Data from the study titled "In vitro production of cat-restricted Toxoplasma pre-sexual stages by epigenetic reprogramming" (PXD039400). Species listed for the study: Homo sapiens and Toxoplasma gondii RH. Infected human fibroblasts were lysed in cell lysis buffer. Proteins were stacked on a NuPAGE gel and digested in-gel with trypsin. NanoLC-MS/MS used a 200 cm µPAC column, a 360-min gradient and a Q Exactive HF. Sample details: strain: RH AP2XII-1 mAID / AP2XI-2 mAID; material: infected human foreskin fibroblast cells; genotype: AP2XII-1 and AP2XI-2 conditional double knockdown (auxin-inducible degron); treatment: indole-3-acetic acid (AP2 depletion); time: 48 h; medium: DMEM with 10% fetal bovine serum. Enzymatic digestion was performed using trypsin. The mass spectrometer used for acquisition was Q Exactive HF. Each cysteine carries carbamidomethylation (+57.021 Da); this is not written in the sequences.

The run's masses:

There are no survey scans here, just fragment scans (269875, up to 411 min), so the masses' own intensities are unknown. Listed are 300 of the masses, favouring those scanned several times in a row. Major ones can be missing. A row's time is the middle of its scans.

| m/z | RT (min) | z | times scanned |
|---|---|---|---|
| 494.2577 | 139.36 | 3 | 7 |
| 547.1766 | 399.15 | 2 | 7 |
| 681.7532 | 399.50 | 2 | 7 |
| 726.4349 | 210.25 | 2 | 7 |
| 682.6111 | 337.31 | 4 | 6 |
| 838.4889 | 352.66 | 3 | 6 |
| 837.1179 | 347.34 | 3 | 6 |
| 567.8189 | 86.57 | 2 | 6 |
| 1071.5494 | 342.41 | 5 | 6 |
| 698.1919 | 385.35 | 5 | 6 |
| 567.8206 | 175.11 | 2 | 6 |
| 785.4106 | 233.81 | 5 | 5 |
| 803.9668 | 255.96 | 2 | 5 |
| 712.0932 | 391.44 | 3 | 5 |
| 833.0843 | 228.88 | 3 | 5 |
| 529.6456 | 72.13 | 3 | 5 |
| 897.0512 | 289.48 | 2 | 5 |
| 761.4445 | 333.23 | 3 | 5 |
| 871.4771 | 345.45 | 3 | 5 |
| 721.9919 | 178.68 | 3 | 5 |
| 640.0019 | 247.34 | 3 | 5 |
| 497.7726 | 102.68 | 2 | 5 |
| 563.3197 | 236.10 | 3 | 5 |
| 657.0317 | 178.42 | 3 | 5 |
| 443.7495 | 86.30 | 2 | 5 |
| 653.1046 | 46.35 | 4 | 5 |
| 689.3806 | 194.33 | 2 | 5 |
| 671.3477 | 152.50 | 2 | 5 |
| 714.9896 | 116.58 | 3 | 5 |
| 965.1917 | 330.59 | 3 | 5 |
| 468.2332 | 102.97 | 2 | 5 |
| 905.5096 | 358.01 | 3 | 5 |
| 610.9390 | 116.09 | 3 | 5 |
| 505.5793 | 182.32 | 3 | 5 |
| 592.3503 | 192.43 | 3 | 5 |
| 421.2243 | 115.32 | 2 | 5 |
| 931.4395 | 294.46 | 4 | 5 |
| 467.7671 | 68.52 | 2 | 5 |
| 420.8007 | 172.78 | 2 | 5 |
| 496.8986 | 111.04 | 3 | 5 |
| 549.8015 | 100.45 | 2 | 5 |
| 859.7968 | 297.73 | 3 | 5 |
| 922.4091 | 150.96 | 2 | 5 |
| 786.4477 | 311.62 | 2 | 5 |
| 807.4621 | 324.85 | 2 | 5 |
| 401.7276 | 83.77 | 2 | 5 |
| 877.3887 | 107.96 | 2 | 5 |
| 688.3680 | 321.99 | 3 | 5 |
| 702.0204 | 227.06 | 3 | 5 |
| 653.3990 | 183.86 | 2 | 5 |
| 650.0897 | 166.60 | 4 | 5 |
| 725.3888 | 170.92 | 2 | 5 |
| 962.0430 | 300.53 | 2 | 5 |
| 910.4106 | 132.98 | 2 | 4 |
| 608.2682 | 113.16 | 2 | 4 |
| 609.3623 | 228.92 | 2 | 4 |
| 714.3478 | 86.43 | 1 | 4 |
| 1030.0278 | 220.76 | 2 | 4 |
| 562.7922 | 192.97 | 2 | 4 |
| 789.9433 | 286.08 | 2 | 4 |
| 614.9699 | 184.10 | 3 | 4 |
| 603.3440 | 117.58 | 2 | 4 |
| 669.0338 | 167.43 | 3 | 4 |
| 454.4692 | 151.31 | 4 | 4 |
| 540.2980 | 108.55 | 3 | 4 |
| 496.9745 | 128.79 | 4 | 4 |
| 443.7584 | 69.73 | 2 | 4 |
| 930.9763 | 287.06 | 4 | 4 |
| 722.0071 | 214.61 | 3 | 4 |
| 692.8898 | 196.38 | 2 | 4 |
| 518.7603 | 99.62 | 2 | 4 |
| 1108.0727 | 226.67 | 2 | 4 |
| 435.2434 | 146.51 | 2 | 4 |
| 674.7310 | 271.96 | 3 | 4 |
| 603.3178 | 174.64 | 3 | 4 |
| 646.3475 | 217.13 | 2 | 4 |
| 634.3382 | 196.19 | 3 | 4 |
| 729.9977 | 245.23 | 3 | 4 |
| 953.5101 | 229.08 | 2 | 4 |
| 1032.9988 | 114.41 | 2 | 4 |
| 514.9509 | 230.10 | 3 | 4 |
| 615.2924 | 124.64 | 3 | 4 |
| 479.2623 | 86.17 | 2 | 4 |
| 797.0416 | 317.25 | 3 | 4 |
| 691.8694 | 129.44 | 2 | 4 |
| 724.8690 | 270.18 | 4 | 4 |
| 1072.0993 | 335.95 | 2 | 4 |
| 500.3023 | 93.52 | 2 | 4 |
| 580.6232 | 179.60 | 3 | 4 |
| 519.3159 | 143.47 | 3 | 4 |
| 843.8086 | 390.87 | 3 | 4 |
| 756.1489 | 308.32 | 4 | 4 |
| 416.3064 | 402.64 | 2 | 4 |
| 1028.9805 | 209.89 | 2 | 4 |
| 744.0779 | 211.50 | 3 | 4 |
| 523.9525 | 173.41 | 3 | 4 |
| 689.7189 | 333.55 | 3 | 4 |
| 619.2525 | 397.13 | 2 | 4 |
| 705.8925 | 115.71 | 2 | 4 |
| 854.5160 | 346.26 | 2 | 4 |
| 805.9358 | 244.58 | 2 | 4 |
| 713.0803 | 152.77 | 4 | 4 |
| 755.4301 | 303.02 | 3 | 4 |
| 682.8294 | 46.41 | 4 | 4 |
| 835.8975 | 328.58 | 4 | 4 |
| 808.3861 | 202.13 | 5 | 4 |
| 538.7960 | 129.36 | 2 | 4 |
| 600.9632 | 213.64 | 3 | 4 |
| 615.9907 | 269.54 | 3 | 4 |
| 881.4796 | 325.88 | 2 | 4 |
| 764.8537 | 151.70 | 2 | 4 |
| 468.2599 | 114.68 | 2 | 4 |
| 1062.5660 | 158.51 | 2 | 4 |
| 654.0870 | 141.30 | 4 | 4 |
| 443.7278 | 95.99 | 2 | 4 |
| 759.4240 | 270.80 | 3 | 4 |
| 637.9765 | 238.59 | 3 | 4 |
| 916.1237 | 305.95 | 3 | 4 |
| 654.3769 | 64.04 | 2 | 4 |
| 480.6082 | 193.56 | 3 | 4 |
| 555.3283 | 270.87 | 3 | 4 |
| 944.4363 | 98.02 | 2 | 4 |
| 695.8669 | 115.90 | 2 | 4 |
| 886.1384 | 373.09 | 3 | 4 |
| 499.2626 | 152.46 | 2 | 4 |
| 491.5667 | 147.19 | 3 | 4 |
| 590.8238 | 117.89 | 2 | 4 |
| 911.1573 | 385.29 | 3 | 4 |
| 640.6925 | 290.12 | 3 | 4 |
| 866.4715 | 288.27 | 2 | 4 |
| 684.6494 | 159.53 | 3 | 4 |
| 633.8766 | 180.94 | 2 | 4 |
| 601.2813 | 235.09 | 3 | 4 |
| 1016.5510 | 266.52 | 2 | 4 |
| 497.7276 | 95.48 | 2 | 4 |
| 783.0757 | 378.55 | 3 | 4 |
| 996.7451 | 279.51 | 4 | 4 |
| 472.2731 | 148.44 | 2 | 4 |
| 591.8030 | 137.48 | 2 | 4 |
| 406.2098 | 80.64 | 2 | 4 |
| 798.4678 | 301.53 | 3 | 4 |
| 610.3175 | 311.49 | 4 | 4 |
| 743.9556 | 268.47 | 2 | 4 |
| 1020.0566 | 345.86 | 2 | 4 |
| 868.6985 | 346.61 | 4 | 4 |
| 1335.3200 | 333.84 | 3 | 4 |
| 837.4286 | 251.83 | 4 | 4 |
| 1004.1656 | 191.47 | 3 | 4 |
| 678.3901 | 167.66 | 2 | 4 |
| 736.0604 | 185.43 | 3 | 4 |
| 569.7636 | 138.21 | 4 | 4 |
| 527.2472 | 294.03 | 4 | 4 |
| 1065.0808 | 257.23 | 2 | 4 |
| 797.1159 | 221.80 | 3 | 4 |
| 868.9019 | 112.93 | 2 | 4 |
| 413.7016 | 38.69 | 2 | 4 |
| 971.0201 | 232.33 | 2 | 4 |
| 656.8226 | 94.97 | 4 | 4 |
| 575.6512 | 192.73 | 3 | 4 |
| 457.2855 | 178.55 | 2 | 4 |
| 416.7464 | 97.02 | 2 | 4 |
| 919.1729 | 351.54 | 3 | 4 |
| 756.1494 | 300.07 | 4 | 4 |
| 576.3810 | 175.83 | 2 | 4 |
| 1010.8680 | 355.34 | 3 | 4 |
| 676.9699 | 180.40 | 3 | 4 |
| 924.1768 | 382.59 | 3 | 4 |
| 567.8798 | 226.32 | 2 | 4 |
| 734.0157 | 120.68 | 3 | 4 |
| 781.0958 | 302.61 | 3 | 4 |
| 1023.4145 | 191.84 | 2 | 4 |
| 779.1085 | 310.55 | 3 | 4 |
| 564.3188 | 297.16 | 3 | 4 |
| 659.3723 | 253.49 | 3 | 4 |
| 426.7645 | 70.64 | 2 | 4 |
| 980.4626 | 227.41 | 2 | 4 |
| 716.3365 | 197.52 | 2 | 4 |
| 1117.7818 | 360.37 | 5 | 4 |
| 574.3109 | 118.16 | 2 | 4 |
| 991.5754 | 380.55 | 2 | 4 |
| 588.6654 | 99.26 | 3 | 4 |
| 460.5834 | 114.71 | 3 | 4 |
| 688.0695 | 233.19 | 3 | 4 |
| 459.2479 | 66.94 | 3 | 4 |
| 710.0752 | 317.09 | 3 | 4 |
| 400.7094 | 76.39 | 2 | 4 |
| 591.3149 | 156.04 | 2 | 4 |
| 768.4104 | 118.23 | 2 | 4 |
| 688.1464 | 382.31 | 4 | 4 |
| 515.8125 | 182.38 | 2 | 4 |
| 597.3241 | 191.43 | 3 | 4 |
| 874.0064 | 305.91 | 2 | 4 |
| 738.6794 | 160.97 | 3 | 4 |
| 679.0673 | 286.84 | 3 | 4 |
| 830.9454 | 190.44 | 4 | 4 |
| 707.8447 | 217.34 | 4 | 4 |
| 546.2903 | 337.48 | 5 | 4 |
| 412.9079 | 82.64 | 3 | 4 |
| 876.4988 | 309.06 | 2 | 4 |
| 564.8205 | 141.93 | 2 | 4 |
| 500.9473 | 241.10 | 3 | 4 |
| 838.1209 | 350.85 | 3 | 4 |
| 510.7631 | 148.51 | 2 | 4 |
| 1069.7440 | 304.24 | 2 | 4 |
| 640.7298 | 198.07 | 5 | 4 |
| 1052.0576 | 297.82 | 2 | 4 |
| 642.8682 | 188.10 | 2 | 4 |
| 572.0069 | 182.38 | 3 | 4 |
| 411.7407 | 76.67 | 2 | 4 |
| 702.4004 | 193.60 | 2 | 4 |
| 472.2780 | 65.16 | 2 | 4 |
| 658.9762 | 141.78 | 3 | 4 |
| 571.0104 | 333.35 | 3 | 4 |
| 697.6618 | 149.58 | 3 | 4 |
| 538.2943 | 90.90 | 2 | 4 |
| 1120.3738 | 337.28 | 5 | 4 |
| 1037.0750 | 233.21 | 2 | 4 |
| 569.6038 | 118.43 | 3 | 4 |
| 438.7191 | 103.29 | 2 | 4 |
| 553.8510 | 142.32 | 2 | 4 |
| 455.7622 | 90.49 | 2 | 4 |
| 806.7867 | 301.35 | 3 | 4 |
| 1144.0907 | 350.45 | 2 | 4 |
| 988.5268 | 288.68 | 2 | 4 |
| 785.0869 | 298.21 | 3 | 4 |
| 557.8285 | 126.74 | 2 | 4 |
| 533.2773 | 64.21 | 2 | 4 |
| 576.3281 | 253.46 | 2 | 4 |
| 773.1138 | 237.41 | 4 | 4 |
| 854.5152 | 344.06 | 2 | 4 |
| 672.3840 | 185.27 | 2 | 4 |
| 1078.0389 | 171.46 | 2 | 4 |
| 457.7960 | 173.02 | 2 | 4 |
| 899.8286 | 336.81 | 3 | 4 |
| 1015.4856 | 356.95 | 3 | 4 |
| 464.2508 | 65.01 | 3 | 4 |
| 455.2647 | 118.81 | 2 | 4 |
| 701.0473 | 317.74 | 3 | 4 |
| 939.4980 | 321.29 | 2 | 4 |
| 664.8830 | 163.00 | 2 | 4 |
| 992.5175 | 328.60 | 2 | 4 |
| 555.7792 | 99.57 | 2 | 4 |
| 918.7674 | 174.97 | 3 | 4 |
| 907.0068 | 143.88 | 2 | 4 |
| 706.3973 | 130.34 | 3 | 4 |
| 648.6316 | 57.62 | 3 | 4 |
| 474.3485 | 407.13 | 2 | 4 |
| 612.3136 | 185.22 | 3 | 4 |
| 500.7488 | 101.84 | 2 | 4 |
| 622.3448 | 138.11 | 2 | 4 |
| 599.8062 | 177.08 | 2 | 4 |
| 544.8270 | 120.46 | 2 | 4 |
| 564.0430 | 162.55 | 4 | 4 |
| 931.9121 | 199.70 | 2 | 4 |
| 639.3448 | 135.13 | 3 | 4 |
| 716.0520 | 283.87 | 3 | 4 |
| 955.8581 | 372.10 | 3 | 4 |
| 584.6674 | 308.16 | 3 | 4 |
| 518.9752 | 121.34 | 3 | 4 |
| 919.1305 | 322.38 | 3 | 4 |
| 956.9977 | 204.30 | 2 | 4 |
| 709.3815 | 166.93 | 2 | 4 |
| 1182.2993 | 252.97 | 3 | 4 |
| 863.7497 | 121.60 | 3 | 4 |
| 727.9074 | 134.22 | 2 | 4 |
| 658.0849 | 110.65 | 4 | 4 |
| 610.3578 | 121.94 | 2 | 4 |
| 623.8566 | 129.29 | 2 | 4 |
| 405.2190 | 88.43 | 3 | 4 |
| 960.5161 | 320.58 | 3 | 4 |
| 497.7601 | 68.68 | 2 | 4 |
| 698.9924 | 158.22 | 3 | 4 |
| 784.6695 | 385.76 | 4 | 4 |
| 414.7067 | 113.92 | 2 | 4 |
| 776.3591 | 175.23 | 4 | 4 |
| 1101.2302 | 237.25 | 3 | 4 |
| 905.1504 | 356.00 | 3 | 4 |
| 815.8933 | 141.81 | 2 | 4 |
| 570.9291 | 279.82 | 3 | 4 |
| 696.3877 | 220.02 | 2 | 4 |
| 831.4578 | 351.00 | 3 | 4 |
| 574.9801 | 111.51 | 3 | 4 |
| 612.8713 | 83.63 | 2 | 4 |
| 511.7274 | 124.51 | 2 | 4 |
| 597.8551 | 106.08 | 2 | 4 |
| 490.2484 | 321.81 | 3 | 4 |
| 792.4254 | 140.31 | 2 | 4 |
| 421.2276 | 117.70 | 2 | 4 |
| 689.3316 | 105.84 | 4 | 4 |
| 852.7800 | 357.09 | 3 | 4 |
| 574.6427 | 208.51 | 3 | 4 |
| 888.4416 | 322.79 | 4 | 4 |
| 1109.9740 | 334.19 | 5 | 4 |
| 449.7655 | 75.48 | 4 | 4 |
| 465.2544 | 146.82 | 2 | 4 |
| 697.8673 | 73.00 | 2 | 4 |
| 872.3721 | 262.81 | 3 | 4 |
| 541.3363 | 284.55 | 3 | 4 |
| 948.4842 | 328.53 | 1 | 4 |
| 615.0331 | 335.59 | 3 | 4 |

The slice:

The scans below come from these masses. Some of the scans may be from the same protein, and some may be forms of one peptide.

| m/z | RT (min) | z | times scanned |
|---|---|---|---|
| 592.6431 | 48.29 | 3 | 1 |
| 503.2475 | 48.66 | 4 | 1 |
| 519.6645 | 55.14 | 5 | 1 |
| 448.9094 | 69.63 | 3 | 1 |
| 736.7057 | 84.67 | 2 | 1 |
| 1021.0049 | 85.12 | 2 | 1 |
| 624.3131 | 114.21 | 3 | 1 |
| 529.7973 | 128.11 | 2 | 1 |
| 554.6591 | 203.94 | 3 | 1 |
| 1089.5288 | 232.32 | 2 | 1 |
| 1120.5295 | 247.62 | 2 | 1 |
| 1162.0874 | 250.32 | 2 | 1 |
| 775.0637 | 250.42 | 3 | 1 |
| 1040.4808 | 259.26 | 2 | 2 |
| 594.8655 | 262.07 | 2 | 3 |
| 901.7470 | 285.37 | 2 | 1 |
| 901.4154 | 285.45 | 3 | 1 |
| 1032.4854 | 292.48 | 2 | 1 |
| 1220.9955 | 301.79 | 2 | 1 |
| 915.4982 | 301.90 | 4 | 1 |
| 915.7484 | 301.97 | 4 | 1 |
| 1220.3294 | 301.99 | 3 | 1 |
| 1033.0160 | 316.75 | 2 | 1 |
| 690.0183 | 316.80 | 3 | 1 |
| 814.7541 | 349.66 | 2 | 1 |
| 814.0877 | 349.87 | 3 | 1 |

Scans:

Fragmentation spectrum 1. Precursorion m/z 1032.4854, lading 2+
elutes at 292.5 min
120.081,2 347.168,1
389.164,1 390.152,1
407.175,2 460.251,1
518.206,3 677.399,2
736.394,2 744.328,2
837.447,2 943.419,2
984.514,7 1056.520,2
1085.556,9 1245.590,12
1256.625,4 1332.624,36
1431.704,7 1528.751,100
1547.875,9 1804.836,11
Sequence: QMFEPVSCTFTYLLGDR
Probability correct: 99%
From: Persulfide dioxygenase ETHE1, mitochondrial (ETHE1, O95571, Homo sapiens)
Annotated peaks: 1528.75 y13, 1332.62 y11, 1245.59 y10, 1804.84 y15, 1085.56 y9, 1431.70 y12, 984.51 y8, 518.21 b4-H2O, 407.18 b3, 837.45 y7, 736.39 y6, 120.08 imm(F), 390.15 b3-NH3, 389.16 b3-H2O, 347.17 y3, 460.25 y4

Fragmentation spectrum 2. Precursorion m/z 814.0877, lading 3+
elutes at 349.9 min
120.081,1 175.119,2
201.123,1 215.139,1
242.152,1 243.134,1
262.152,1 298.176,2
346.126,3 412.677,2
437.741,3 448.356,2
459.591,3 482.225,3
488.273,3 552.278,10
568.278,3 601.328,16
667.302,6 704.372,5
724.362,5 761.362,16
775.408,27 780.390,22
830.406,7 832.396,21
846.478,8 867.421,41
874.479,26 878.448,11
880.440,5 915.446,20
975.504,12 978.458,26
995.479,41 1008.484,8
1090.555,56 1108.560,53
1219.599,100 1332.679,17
Sequence: VRGEVYAVTDEILQSLDTFER
Probability correct: 99%
From: AIG2 family protein (BN1205_090300, B6KFI4, Toxoplasma gondii)
Annotated peaks: 1219.60 b11, 1090.56 b10, 1108.56 y9, 867.42 y7, 995.48 y8, 775.41 b7, 978.46 y8-NH3, 874.48 b8, 780.39 y6, 1332.68 b12, 552.28 y4, 846.48 a8, 667.30 y5, 704.37 b6, 724.36 y12-H2O²⁺, 346.13 int(TDE), 437.74 b8²⁺, 488.27 b9²⁺, 175.12 y1, 120.08 b2-NH3²⁺, 215.14 int(EI-CO), 262.15 b5-H2O²⁺, 201.12 int(VT), 243.13 int(EI), 242.15 int(LQ)

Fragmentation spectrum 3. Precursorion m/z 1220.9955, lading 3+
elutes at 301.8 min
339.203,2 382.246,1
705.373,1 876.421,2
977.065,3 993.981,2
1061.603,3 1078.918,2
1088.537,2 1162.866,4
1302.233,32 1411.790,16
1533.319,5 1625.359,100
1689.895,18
Sequence: APLGAPSEDFAPQTRPPVAGISSASNSAGVQLLALLR isolated at M+2
Probability correct: 60%
From: a variant or close relative of mRNA decapping enzyme, putative (BN1205_039360, A0A0F7UP55, Toxoplasma gondii), if the peptide is right
Annotated peaks: 1625.36 y32²⁺, 1302.23 y26²⁺, 1533.32 y30²⁺, 339.20 b4

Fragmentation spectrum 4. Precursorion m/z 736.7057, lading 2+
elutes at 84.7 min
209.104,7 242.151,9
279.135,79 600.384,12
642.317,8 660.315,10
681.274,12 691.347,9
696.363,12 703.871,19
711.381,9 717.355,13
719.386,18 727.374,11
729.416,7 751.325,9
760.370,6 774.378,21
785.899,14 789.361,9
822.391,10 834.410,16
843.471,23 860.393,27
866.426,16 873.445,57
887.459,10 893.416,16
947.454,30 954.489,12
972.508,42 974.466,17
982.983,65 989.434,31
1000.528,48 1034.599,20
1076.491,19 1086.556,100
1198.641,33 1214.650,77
Sequence: no reliable match

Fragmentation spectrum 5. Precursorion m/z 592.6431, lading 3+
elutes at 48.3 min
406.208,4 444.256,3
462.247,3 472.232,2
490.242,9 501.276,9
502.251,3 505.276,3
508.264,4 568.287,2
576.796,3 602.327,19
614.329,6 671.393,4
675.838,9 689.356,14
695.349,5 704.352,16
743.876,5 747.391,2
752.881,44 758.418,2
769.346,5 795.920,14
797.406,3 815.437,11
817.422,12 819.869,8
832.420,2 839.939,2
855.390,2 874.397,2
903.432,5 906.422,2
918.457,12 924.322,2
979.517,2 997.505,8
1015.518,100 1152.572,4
Sequence: LGTPGPTHPTQSPVSGSR
Probability correct: 99%
From: mRNA decapping enzyme, putative (BN1205_039360, A0A0F7UP55, Toxoplasma gondii)
Annotated peaks: 1015.52 y10, 752.88 y15²⁺, 602.33 y6, 704.35 y14²⁺, 689.36 y7, 817.42 y8, 918.46 y9, 490.24 int(PGPTH), 675.84 y13²⁺, 997.51 y10-H2O, 695.35 y14-H2O²⁺, 743.88 y15-H2O²⁺, 508.26 y10²⁺, 1152.57 y11, 406.21 y4, 576.80 y11²⁺, 505.28 y5, 568.29 y11-NH3²⁺

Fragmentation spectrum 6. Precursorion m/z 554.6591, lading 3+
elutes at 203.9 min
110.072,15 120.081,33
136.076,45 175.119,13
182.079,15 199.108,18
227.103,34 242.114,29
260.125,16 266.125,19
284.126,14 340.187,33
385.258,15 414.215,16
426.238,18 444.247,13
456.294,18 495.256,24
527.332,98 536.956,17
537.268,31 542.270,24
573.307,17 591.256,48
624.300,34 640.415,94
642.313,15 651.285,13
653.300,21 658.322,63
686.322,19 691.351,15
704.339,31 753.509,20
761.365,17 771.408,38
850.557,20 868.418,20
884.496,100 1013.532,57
Sequence: AVPDALASSPLLAAPLR
Probability correct: 90%
From: mRNA decapping enzyme, putative (BN1205_039360, A0A0F7UP55, Toxoplasma gondii)
Annotated peaks: 527.33 y5, 640.42 y6, 753.51 y7, 850.56 y8, 456.29 y4, 385.26 y3, 284.13 int(PDA), 175.12 y1
Probably mixed in: TSALAFAEYLHQSGY (3+, m/z 553.27): 260.13 b3, 444.25 b5, 591.26 y5, 704.34 y6

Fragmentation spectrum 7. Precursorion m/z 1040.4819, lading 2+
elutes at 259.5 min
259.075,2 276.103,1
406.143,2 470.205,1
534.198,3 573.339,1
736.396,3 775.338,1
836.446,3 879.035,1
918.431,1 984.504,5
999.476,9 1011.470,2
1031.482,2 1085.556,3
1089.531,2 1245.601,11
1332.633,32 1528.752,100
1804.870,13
Compared with scan 1, the neutral mass is about 15.99 Da heavier. The peaks in common include scan 1's y6, y9, y10, y11, y13 and y15.
Sequence: QM(+15.99)FEPVSCTFTYLLGDR
Probability correct: 99%
From: Persulfide dioxygenase ETHE1, mitochondrial (ETHE1, O95571, Homo sapiens)
Annotated peaks: 1528.75 y13, 1332.63 y11, 1804.87 y15, 1245.60 y10, 1085.56 y9, 534.20 b4-H2O, 736.40 y6, 406.14 b3-NH3, 259.08 b2-NH3, 1031.48 p-H2O²⁺, 573.34 y5, 276.10 b2

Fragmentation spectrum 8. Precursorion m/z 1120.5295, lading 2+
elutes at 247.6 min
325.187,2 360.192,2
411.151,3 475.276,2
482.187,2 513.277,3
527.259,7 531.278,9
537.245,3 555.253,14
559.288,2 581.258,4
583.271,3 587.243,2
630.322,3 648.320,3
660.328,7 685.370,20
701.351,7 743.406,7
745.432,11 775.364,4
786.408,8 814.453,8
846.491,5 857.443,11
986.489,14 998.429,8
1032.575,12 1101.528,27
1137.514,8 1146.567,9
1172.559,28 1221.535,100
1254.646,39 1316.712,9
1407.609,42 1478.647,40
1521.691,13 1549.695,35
Sequence: TFGLSALAAWPDYADEPTDAK isolated at M+1
Probability correct: 90%
From: GPN-loop GTPase 3 (BN1205_034653, V4ZA02, Toxoplasma gondii)
Annotated peaks: 1221.54 y11, 1407.61 y12, 1478.65 y13, 1549.70 y14, 531.28 y5, 814.45 b9-H2O, 660.33 y6, 743.41 b8-H2O, 559.29 b6-H2O

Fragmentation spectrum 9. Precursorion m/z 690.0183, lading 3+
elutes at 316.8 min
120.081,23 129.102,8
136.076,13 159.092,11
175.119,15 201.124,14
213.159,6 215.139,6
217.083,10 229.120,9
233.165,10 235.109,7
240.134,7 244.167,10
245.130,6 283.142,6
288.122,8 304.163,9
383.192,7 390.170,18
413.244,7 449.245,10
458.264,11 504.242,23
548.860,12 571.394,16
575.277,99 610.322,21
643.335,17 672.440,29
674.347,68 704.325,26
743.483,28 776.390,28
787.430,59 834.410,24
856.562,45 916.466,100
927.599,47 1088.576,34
Sequence: SEAFSSLLWQELVAAEER isolated at M+3
Probability correct: 99%
From: mRNA decapping enzyme, putative (BN1205_039360, A0A0F7UP55, Toxoplasma gondii)
Annotated peaks: 916.47 y8, 575.28 y5, 674.35 y6, 787.43 y7, 704.33 b7-H2O, 504.24 y4, 120.08 imm(F), 175.12 y1, 201.12 int(SL), 159.09 imm(W), 217.08 b2, 304.16 y2, 288.12 b3, 235.11 int(FS), 213.16 int(LV)

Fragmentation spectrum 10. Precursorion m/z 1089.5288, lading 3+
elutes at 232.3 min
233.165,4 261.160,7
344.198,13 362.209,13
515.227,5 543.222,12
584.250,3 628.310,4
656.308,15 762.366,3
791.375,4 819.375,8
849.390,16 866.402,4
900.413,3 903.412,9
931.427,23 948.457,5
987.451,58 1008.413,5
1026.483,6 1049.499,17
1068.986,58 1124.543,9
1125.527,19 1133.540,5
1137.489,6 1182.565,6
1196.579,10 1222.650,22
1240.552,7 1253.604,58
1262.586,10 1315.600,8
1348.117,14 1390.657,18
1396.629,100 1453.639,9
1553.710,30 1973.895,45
Sequence: IFTLPGDCLIYPAHDYHGFTVSTVEEER
Probability correct: 99%
From: Persulfide dioxygenase ETHE1, mitochondrial (ETHE1, O95571, Homo sapiens)
Annotated peaks: 1396.63 y24²⁺, 987.45 y17²⁺, 1253.60 y11, 1068.99 y18²⁺, 1973.90 y17, 1553.71 y13, 931.43 y8-NH3, 1125.53 y19²⁺, 1390.66 y12, 1049.50 y9, 849.39 y7, 656.31 int(PGDCLI), 1348.12 y23²⁺, 344.20 b3-H2O, 362.21 b3, 543.22 int(PGDCL), 1196.58 y10, 903.41 y15²⁺, 261.16 b2, 948.46 y8, 233.17 a2, 584.25 int(PAHDY), 762.37 y6

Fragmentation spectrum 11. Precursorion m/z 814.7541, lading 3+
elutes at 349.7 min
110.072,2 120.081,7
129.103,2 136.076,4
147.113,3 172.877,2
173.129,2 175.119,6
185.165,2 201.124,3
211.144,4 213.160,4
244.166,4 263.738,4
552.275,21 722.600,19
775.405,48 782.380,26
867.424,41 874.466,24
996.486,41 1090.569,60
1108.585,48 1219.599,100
Sequence: VRGEVYAVTDEILQSLDTFER isolated at M+2
Probability correct: 90%
From: AIG2 family protein (BN1205_090300, B6KFI4, Toxoplasma gondii)
Annotated peaks: 1219.60 b11, 1090.57 b10, 1108.59 y9, 775.41 b7, 867.42 y7, 874.47 b8, 552.28 y4, 120.08 imm(F), 175.12 y1, 136.08 imm(Y), 201.12 int(VT), 173.13 int(VT-CO)

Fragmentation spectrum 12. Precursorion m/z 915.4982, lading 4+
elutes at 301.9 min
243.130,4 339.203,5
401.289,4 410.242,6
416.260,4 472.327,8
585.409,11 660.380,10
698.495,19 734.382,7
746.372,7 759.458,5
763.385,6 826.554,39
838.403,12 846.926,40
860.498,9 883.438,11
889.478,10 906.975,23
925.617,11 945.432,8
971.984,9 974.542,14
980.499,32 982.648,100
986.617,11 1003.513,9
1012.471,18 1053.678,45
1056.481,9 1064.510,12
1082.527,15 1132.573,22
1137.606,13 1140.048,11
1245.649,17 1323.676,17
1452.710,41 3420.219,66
Sequence: APLGAPSEDFAPQTRPPVAGISSASNSAGVQLLALLR
Probability correct: 90%
From: a variant or close relative of mRNA decapping enzyme, putative (BN1205_039360, A0A0F7UP55, Toxoplasma gondii)
Annotated peaks: 982.65 y9, 1053.68 y10, 826.55 y7, 980.50 b20²⁺, 698.50 y6, 838.40 b9, 925.62 y8, 585.41 y5, 971.98 b20-NH3²⁺, 472.33 y4, 410.24 b5, 339.20 b4, 401.29 y3

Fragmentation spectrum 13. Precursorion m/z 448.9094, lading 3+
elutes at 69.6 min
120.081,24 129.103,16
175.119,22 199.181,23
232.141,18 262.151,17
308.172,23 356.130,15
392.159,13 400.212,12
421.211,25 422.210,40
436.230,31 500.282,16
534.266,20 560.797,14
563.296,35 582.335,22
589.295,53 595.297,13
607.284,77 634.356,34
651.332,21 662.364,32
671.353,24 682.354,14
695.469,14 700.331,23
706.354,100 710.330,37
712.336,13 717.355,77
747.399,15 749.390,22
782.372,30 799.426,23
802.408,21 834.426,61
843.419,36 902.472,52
Sequence: unidentified

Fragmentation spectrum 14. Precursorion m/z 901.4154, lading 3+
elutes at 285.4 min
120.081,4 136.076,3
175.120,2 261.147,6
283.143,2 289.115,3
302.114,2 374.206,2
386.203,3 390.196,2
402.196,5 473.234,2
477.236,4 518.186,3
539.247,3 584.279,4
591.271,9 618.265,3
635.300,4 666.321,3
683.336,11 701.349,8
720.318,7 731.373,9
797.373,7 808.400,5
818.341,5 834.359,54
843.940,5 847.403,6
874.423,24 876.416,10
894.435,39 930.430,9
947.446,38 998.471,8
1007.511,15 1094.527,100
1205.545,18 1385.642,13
Sequence: SSNLAEVVSEWDYQFINENSDQK
Probability correct: 99%
From: Putative suppressor of kinetochore protein 1 (BN1205_040610, A0A0F7UNE6, Toxoplasma gondii)
Annotated peaks: 1094.53 y9, 834.36 y7, 947.45 y8, 1205.55 y10-NH3, 1385.64 y11, 683.34 b7-H2O, 591.27 y5, 930.43 y8-NH3, 701.35 b7, 998.47 b10-H2O, 720.32 y6, 402.20 b4, 477.24 y4, 584.28 b6-H2O, 120.08 imm(F), 136.08 imm(Y), 386.20 int(SNLA), 289.12 b3, 518.19 int(SEWD), 539.25 y9-NH3²⁺, 390.20 y3, 473.23 b5, 374.21 a4, 302.11 int(WD)

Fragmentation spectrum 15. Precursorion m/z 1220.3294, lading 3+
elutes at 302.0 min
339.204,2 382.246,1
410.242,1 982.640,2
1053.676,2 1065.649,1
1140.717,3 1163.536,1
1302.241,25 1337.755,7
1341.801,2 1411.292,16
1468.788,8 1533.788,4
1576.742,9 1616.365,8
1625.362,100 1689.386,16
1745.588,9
Same neutral mass as scan 12, at another charge and at about the same time. The peaks in common include that scan's b4, b5, y9 and y10.
Sequence: APLGAPSEDFAPQTRPPVAGISSASNSAGVQLLALLR
Probability correct: 90%
From: a variant or close relative of mRNA decapping enzyme, putative (BN1205_039360, A0A0F7UP55, Toxoplasma gondii)
Annotated peaks: 1625.36 y32²⁺, 1302.24 y26²⁺, 1411.29 y28²⁺, 1689.39 y34²⁺, 1468.79 y29²⁺, 1616.37 y32-H2O²⁺, 1337.76 y27²⁺, 1140.72 y11, 982.64 y9, 1341.80 y13, 339.20 b4, 1053.68 y10, 382.25 a5, 410.24 b5

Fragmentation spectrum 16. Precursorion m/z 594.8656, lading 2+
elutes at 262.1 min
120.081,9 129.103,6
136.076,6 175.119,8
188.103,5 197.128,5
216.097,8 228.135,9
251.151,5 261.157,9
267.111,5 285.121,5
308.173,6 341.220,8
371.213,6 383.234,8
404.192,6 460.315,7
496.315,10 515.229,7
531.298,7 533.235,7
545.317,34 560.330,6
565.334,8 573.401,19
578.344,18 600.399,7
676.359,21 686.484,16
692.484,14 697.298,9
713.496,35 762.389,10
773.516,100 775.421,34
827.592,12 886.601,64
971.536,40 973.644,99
Sequence: NTSLSILSLLK
Probability correct: 99%
From: mRNA decapping enzyme, putative (BN1205_039360, A0A0F7UP55, Toxoplasma gondii)
Annotated peaks: 773.52 y7, 886.60 y8, 573.40 y5, 686.48 y6, 216.10 b2, 460.32 y4, 129.10 y1-H2O, 188.10 a2, 285.12 b3-H2O

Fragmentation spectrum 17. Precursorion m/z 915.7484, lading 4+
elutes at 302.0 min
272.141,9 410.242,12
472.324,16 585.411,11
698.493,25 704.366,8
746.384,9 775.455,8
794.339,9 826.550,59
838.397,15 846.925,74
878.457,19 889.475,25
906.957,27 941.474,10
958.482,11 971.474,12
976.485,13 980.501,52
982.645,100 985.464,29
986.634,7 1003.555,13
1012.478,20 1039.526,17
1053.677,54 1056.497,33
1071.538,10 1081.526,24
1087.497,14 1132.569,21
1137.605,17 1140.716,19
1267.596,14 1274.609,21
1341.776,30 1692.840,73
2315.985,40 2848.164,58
Sequence: APLGAPSEDFAPQTRPPVAGISSASNSAGVQLLALLR isolated at M+1
Probability correct: 90%
From: a variant or close relative of mRNA decapping enzyme, putative (BN1205_039360, A0A0F7UP55, Toxoplasma gondii)
Annotated peaks: 982.65 y9, 826.55 y7, 1053.68 y10, 980.50 b20²⁺, 1056.50 b11, 1341.78 y13, 985.46 b10, 698.49 y6, 1140.72 y11, 472.32 y4, 838.40 b9, 410.24 b5, 585.41 y5, 1071.54 b22-H2O²⁺

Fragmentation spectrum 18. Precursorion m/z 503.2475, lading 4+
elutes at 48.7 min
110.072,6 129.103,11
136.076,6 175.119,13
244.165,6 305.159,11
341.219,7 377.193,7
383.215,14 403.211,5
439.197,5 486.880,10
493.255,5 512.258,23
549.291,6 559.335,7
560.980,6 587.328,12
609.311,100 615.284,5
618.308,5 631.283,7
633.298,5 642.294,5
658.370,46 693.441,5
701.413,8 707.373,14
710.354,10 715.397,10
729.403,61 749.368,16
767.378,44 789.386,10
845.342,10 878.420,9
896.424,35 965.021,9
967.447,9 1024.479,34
Sequence: APAHPLAAPCGAEGTPEAHR
Probability correct: 99%
From: mRNA decapping enzyme, putative (BN1205_039360, A0A0F7UP55, Toxoplasma gondii)
Annotated peaks: 609.31 y5, 729.40 b8, 658.37 b7, 767.38 y7, 896.42 y8, 1024.48 y10, 512.26 y4, 749.37 y7-H2O, 383.22 y3, 175.12 y1, 587.33 b6, 305.16 y5²⁺, 710.35 y6, 878.42 y8-H2O, 967.45 y9, 701.41 a8, 559.34 a6, 377.19 b4, 110.07 imm(H), 403.21 int(PAHP)

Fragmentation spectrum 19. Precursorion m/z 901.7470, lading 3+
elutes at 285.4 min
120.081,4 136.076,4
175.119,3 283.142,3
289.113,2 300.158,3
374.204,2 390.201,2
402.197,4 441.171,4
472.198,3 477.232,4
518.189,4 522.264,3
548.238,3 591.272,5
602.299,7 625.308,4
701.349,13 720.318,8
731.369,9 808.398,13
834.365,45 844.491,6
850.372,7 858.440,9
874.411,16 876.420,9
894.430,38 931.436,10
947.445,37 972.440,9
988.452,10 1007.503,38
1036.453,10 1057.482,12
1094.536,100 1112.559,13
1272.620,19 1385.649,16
Sequence: SSNLAEVVSEWDYQFINENSDQK isolated at M+1
Probability correct: 90%
From: Putative suppressor of kinetochore protein 1 (BN1205_040610, A0A0F7UNE6, Toxoplasma gondii)
Annotated peaks: 834.37 y7, 947.45 y8, 1385.65 y11, 701.35 b7, 720.32 y6, 591.27 y5, 477.23 y4, 518.19 int(SEWD), 120.08 imm(F), 136.08 imm(Y), 402.20 b4, 300.16 int(AEV), 390.20 y3, 289.11 b3, 374.20 a4

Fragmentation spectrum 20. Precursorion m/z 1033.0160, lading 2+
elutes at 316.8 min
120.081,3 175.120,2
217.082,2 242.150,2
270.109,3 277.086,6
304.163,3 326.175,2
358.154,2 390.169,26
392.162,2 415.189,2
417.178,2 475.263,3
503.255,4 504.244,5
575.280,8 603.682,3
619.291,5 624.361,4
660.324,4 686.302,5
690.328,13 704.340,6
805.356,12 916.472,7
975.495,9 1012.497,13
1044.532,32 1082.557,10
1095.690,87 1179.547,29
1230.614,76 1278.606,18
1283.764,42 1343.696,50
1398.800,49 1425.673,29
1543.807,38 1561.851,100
Sequence: SEAFSSLLWQELVAAEER
Probability correct: 99%
From: mRNA decapping enzyme, putative (BN1205_039360, A0A0F7UP55, Toxoplasma gondii)
Annotated peaks: 1230.61 y10, 1343.70 y11, 1543.81 y13, 1044.53 y9, 1278.61 b11, 575.28 y5, 916.47 y8, 504.24 y4, 304.16 y2, 270.11 b3-H2O, 120.08 imm(F), 175.12 y1, 217.08 b2, 415.19 y3-H2O, 242.15 int(VAA), 417.18 b4-H2O
Probably mixed in: M(+15.99)ELIYDSTPAALATVLLAR (2+, m/z 1032.56): 277.09 b2, 390.17 b3, 503.26 b4, 1095.69 y11, 1283.76 y13, 1398.80 y14

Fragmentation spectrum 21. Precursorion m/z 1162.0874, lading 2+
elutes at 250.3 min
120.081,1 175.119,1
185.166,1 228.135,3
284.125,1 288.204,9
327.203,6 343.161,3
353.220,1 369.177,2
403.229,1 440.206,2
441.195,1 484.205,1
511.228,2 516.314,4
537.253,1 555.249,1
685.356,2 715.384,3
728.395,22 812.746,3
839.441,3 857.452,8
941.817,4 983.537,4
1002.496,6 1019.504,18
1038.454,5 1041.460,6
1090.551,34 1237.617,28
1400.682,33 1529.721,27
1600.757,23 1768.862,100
Sequence: LVNLDPAAEYFAYQPDIDIR
Probability correct: 99%
From: GPN-loop GTPase 3 (BN1205_034653, V4ZA02, Toxoplasma gondii)
Annotated peaks: 1768.86 y15, 1090.55 y9, 1400.68 y11, 1237.62 y10, 1529.72 y12, 1600.76 y13, 728.40 y6, 1019.50 y8, 288.20 y2, 1002.50 y8-NH3, 327.20 b3, 516.31 y4, 343.16 int(NLD), 228.14 int(NL), 369.18 int(PAAE), 403.23 y3, 185.17 a2, 175.12 y1, 284.13 int(DPA), 120.08 imm(F), 441.20 int(PDID)

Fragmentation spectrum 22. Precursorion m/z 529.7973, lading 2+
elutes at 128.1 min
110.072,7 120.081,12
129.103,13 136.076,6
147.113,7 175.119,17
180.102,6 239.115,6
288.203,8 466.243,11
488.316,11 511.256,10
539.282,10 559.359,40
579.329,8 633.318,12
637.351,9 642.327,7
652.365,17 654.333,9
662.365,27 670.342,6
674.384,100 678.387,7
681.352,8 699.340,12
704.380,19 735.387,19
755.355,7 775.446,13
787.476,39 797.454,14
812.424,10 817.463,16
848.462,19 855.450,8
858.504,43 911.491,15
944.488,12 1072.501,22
Sequence: EAAIDALLSR
Probability correct: 99%
From: GPN-loop GTPase 3 (BN1205_034653, V4ZA02, Toxoplasma gondii)
Annotated peaks: 674.38 y6, 858.50 y8, 559.36 y5, 787.48 y7, 175.12 y1, 797.45 b8, 488.32 y4

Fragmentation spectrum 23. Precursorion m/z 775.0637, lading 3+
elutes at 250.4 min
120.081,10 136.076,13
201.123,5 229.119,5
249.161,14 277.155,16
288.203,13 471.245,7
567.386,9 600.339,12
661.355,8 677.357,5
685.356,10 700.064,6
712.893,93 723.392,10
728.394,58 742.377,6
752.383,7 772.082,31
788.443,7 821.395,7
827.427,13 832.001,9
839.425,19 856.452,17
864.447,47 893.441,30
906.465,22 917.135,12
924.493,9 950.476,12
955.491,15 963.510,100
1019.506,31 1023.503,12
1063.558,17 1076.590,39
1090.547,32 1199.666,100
Same neutral mass as scan 21, in a different charge state and at about the same time. Shared peaks include that scan's y2, y6, y8 and y9.
Sequence: LVNLDPAAEYFAYQPDIDIR
Probability correct: 90%
From: GPN-loop GTPase 3 (BN1205_034653, V4ZA02, Toxoplasma gondii)
Annotated peaks: 728.39 y6, 1090.55 y9, 1019.51 y8, 906.47 b9-NH3, 839.43 y7-NH3, 856.45 y7, 288.20 y2, 136.08 imm(Y), 120.08 imm(F), 723.39 b7

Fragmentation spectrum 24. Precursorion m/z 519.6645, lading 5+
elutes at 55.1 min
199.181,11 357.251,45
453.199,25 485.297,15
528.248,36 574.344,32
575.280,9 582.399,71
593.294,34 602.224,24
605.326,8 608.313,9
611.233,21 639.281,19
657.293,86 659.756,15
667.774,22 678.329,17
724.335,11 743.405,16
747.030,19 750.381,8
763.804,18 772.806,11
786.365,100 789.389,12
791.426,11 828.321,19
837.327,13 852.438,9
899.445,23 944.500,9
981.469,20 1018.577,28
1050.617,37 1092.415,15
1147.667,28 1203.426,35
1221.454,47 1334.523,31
Sequence: IIEYCEHHHNNPPEEIPKPLK
Probability correct: 90%
From: Putative suppressor of kinetochore protein 1 (BN1205_040610, A0A0F7UNE6, Toxoplasma gondii)
Annotated peaks: 582.40 y5, 357.25 y3, 1050.62 y9, 574.34 y10²⁺, 1147.67 y10, 453.20 int(PPEE), 747.03 y18³⁺, 199.18 a2
Probably mixed in: NKIEADDIEAM(+15.99)YK (3+, m/z 519.25): 528.25 y4, 657.29 y5, 786.37 b7, 899.45 b8

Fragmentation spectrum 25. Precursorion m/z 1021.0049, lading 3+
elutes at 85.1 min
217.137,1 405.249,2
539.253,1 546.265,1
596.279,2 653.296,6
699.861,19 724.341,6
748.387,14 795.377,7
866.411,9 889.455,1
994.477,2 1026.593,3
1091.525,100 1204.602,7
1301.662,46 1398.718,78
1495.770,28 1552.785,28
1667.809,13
Sequence: unassigned
A peptide near this m/z would explain some peaks: MLQDGPPPLPQAAAGGGSGYR (2+, m/z 1020.51): 539.25 y5, 596.28 y6, 653.30 y7, 724.34 y8, 795.38 y9, 866.41 y10, 994.48 y11, 1091.53 y12, 1204.60 y13, 1301.66 y14, 1398.72 y15, 1495.77 y16, 1552.79 y17, 1667.81 y18

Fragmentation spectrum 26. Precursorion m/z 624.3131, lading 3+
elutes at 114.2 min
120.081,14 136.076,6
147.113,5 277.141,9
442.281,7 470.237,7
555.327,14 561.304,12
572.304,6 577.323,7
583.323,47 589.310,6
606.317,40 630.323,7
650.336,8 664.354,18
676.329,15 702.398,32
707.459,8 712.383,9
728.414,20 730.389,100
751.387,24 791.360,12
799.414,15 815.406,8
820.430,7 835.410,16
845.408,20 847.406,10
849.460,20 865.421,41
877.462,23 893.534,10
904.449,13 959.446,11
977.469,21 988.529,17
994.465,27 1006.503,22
Sequence: RDPTLFFENSSSETIK
Probability correct: 99%
From: RNApolymerase-associated LEO1 domain-containing (BN1205_037540, A0A0F7V5W8, Toxoplasma gondii)
Annotated peaks: 730.39 b6, 583.32 b5, 865.42 y8, 702.40 a6, 994.47 y9, 751.39 y7, 877.46 b7, 1006.50 b8, 849.46 a7, 664.35 y6, 120.08 imm(F), 555.33 a5, 712.38 b6-H2O, 577.32 y5, 470.24 b4, 147.11 y1

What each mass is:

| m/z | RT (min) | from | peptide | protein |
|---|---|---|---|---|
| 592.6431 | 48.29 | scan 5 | LGTPGPTHPTQSPVSGSR | mRNA decapping enzyme, putative (A0A0F7UP55) |
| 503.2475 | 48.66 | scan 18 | APAHPLAAPCGAEGTPEAHR | mRNA decapping enzyme, putative (A0A0F7UP55) |
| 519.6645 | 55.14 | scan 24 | IIEYCEHHHNNPPEEIPKPLK | Putative suppressor of kinetochore protein 1 (A0A0F7UNE6) |
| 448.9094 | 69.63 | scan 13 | not assigned | - |
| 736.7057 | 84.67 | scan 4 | not assigned | - |
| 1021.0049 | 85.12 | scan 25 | not assigned | - |
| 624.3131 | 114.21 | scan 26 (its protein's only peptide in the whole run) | RDPTLFFENSSSETIK | RNApolymerase-associated LEO1 domain-containing (A0A0F7V5W8) (rests on one peptide) |
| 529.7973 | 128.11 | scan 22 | EAAIDALLSR | GPN-loop GTPase 3 (V4ZA02) |
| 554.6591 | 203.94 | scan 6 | AVPDALASSPLLAAPLR | mRNA decapping enzyme, putative (A0A0F7UP55) |
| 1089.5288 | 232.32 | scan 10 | IFTLPGDCLIYPAHDYHGFTVSTVEEER | ETHE1 |
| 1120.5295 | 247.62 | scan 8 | TFGLSALAAWPDYADEPTDAK isolated at M+1 | GPN-loop GTPase 3 (V4ZA02) |
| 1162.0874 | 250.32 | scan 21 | LVNLDPAAEYFAYQPDIDIR | GPN-loop GTPase 3 (V4ZA02) |
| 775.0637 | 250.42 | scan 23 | LVNLDPAAEYFAYQPDIDIR | GPN-loop GTPase 3 (V4ZA02) |
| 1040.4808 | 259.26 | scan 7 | QM(+15.99)FEPVSCTFTYLLGDR | ETHE1 |
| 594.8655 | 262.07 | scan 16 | NTSLSILSLLK | mRNA decapping enzyme, putative (A0A0F7UP55) |
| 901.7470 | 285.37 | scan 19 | SSNLAEVVSEWDYQFINENSDQK isolated at M+1 | Putative suppressor of kinetochore protein 1 (A0A0F7UNE6) |
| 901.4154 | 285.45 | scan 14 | SSNLAEVVSEWDYQFINENSDQK | Putative suppressor of kinetochore protein 1 (A0A0F7UNE6) |
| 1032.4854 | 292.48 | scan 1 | QMFEPVSCTFTYLLGDR | ETHE1 |
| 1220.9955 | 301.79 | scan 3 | APLGAPSEDFAPQTRPPVAGISSASNSAGVQLLALLR isolated at M+2 (uncertain) | a variant or close relative of mRNA decapping enzyme, putative (A0A0F7UP55), if the peptide is right |
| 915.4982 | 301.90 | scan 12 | APLGAPSEDFAPQTRPPVAGISSASNSAGVQLLALLR | a variant or close relative of mRNA decapping enzyme, putative (A0A0F7UP55) |
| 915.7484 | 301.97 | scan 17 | APLGAPSEDFAPQTRPPVAGISSASNSAGVQLLALLR isolated at M+1 | a variant or close relative of mRNA decapping enzyme, putative (A0A0F7UP55) |
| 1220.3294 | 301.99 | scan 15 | APLGAPSEDFAPQTRPPVAGISSASNSAGVQLLALLR | a variant or close relative of mRNA decapping enzyme, putative (A0A0F7UP55) |
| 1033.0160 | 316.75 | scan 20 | SEAFSSLLWQELVAAEER | mRNA decapping enzyme, putative (A0A0F7UP55) |
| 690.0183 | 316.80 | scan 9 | SEAFSSLLWQELVAAEER isolated at M+3 | mRNA decapping enzyme, putative (A0A0F7UP55) |
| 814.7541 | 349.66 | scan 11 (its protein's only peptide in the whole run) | VRGEVYAVTDEILQSLDTFER isolated at M+2 | AIG2 family protein (B6KFI4) (rests on one peptide) |
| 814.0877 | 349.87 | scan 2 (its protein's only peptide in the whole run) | VRGEVYAVTDEILQSLDTFER | AIG2 family protein (B6KFI4) (rests on one peptide) |

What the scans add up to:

- Scans 1, 7 and 10: 2 peptides of Persulfide dioxygenase ETHE1, mitochondrial (ETHE1, O95571, Homo sapiens). These scans cover residues 27-43 and 182-209 of its 254 residues.
- Scans 5, 6, 9, 12, 15, 16, 17, 18 and 20: 6 peptides of mRNA decapping enzyme, putative (BN1205_039360, A0A0F7UP55, Toxoplasma gondii) or of its close relatives. Scan 3 may belong here too.
- Scans 8, 21, 22 and 23: 3 peptides of GPN-loop GTPase 3 (BN1205_034653, V4ZA02, Toxoplasma gondii). These scans cover residues 35-54 and 237-267 of its 345 residues.
- Scans 14, 19 and 24: 2 peptides of Putative suppressor of kinetochore protein 1 (BN1205_040610, A0A0F7UNE6, Toxoplasma gondii). These scans cover residues 62-105 of its 170 residues.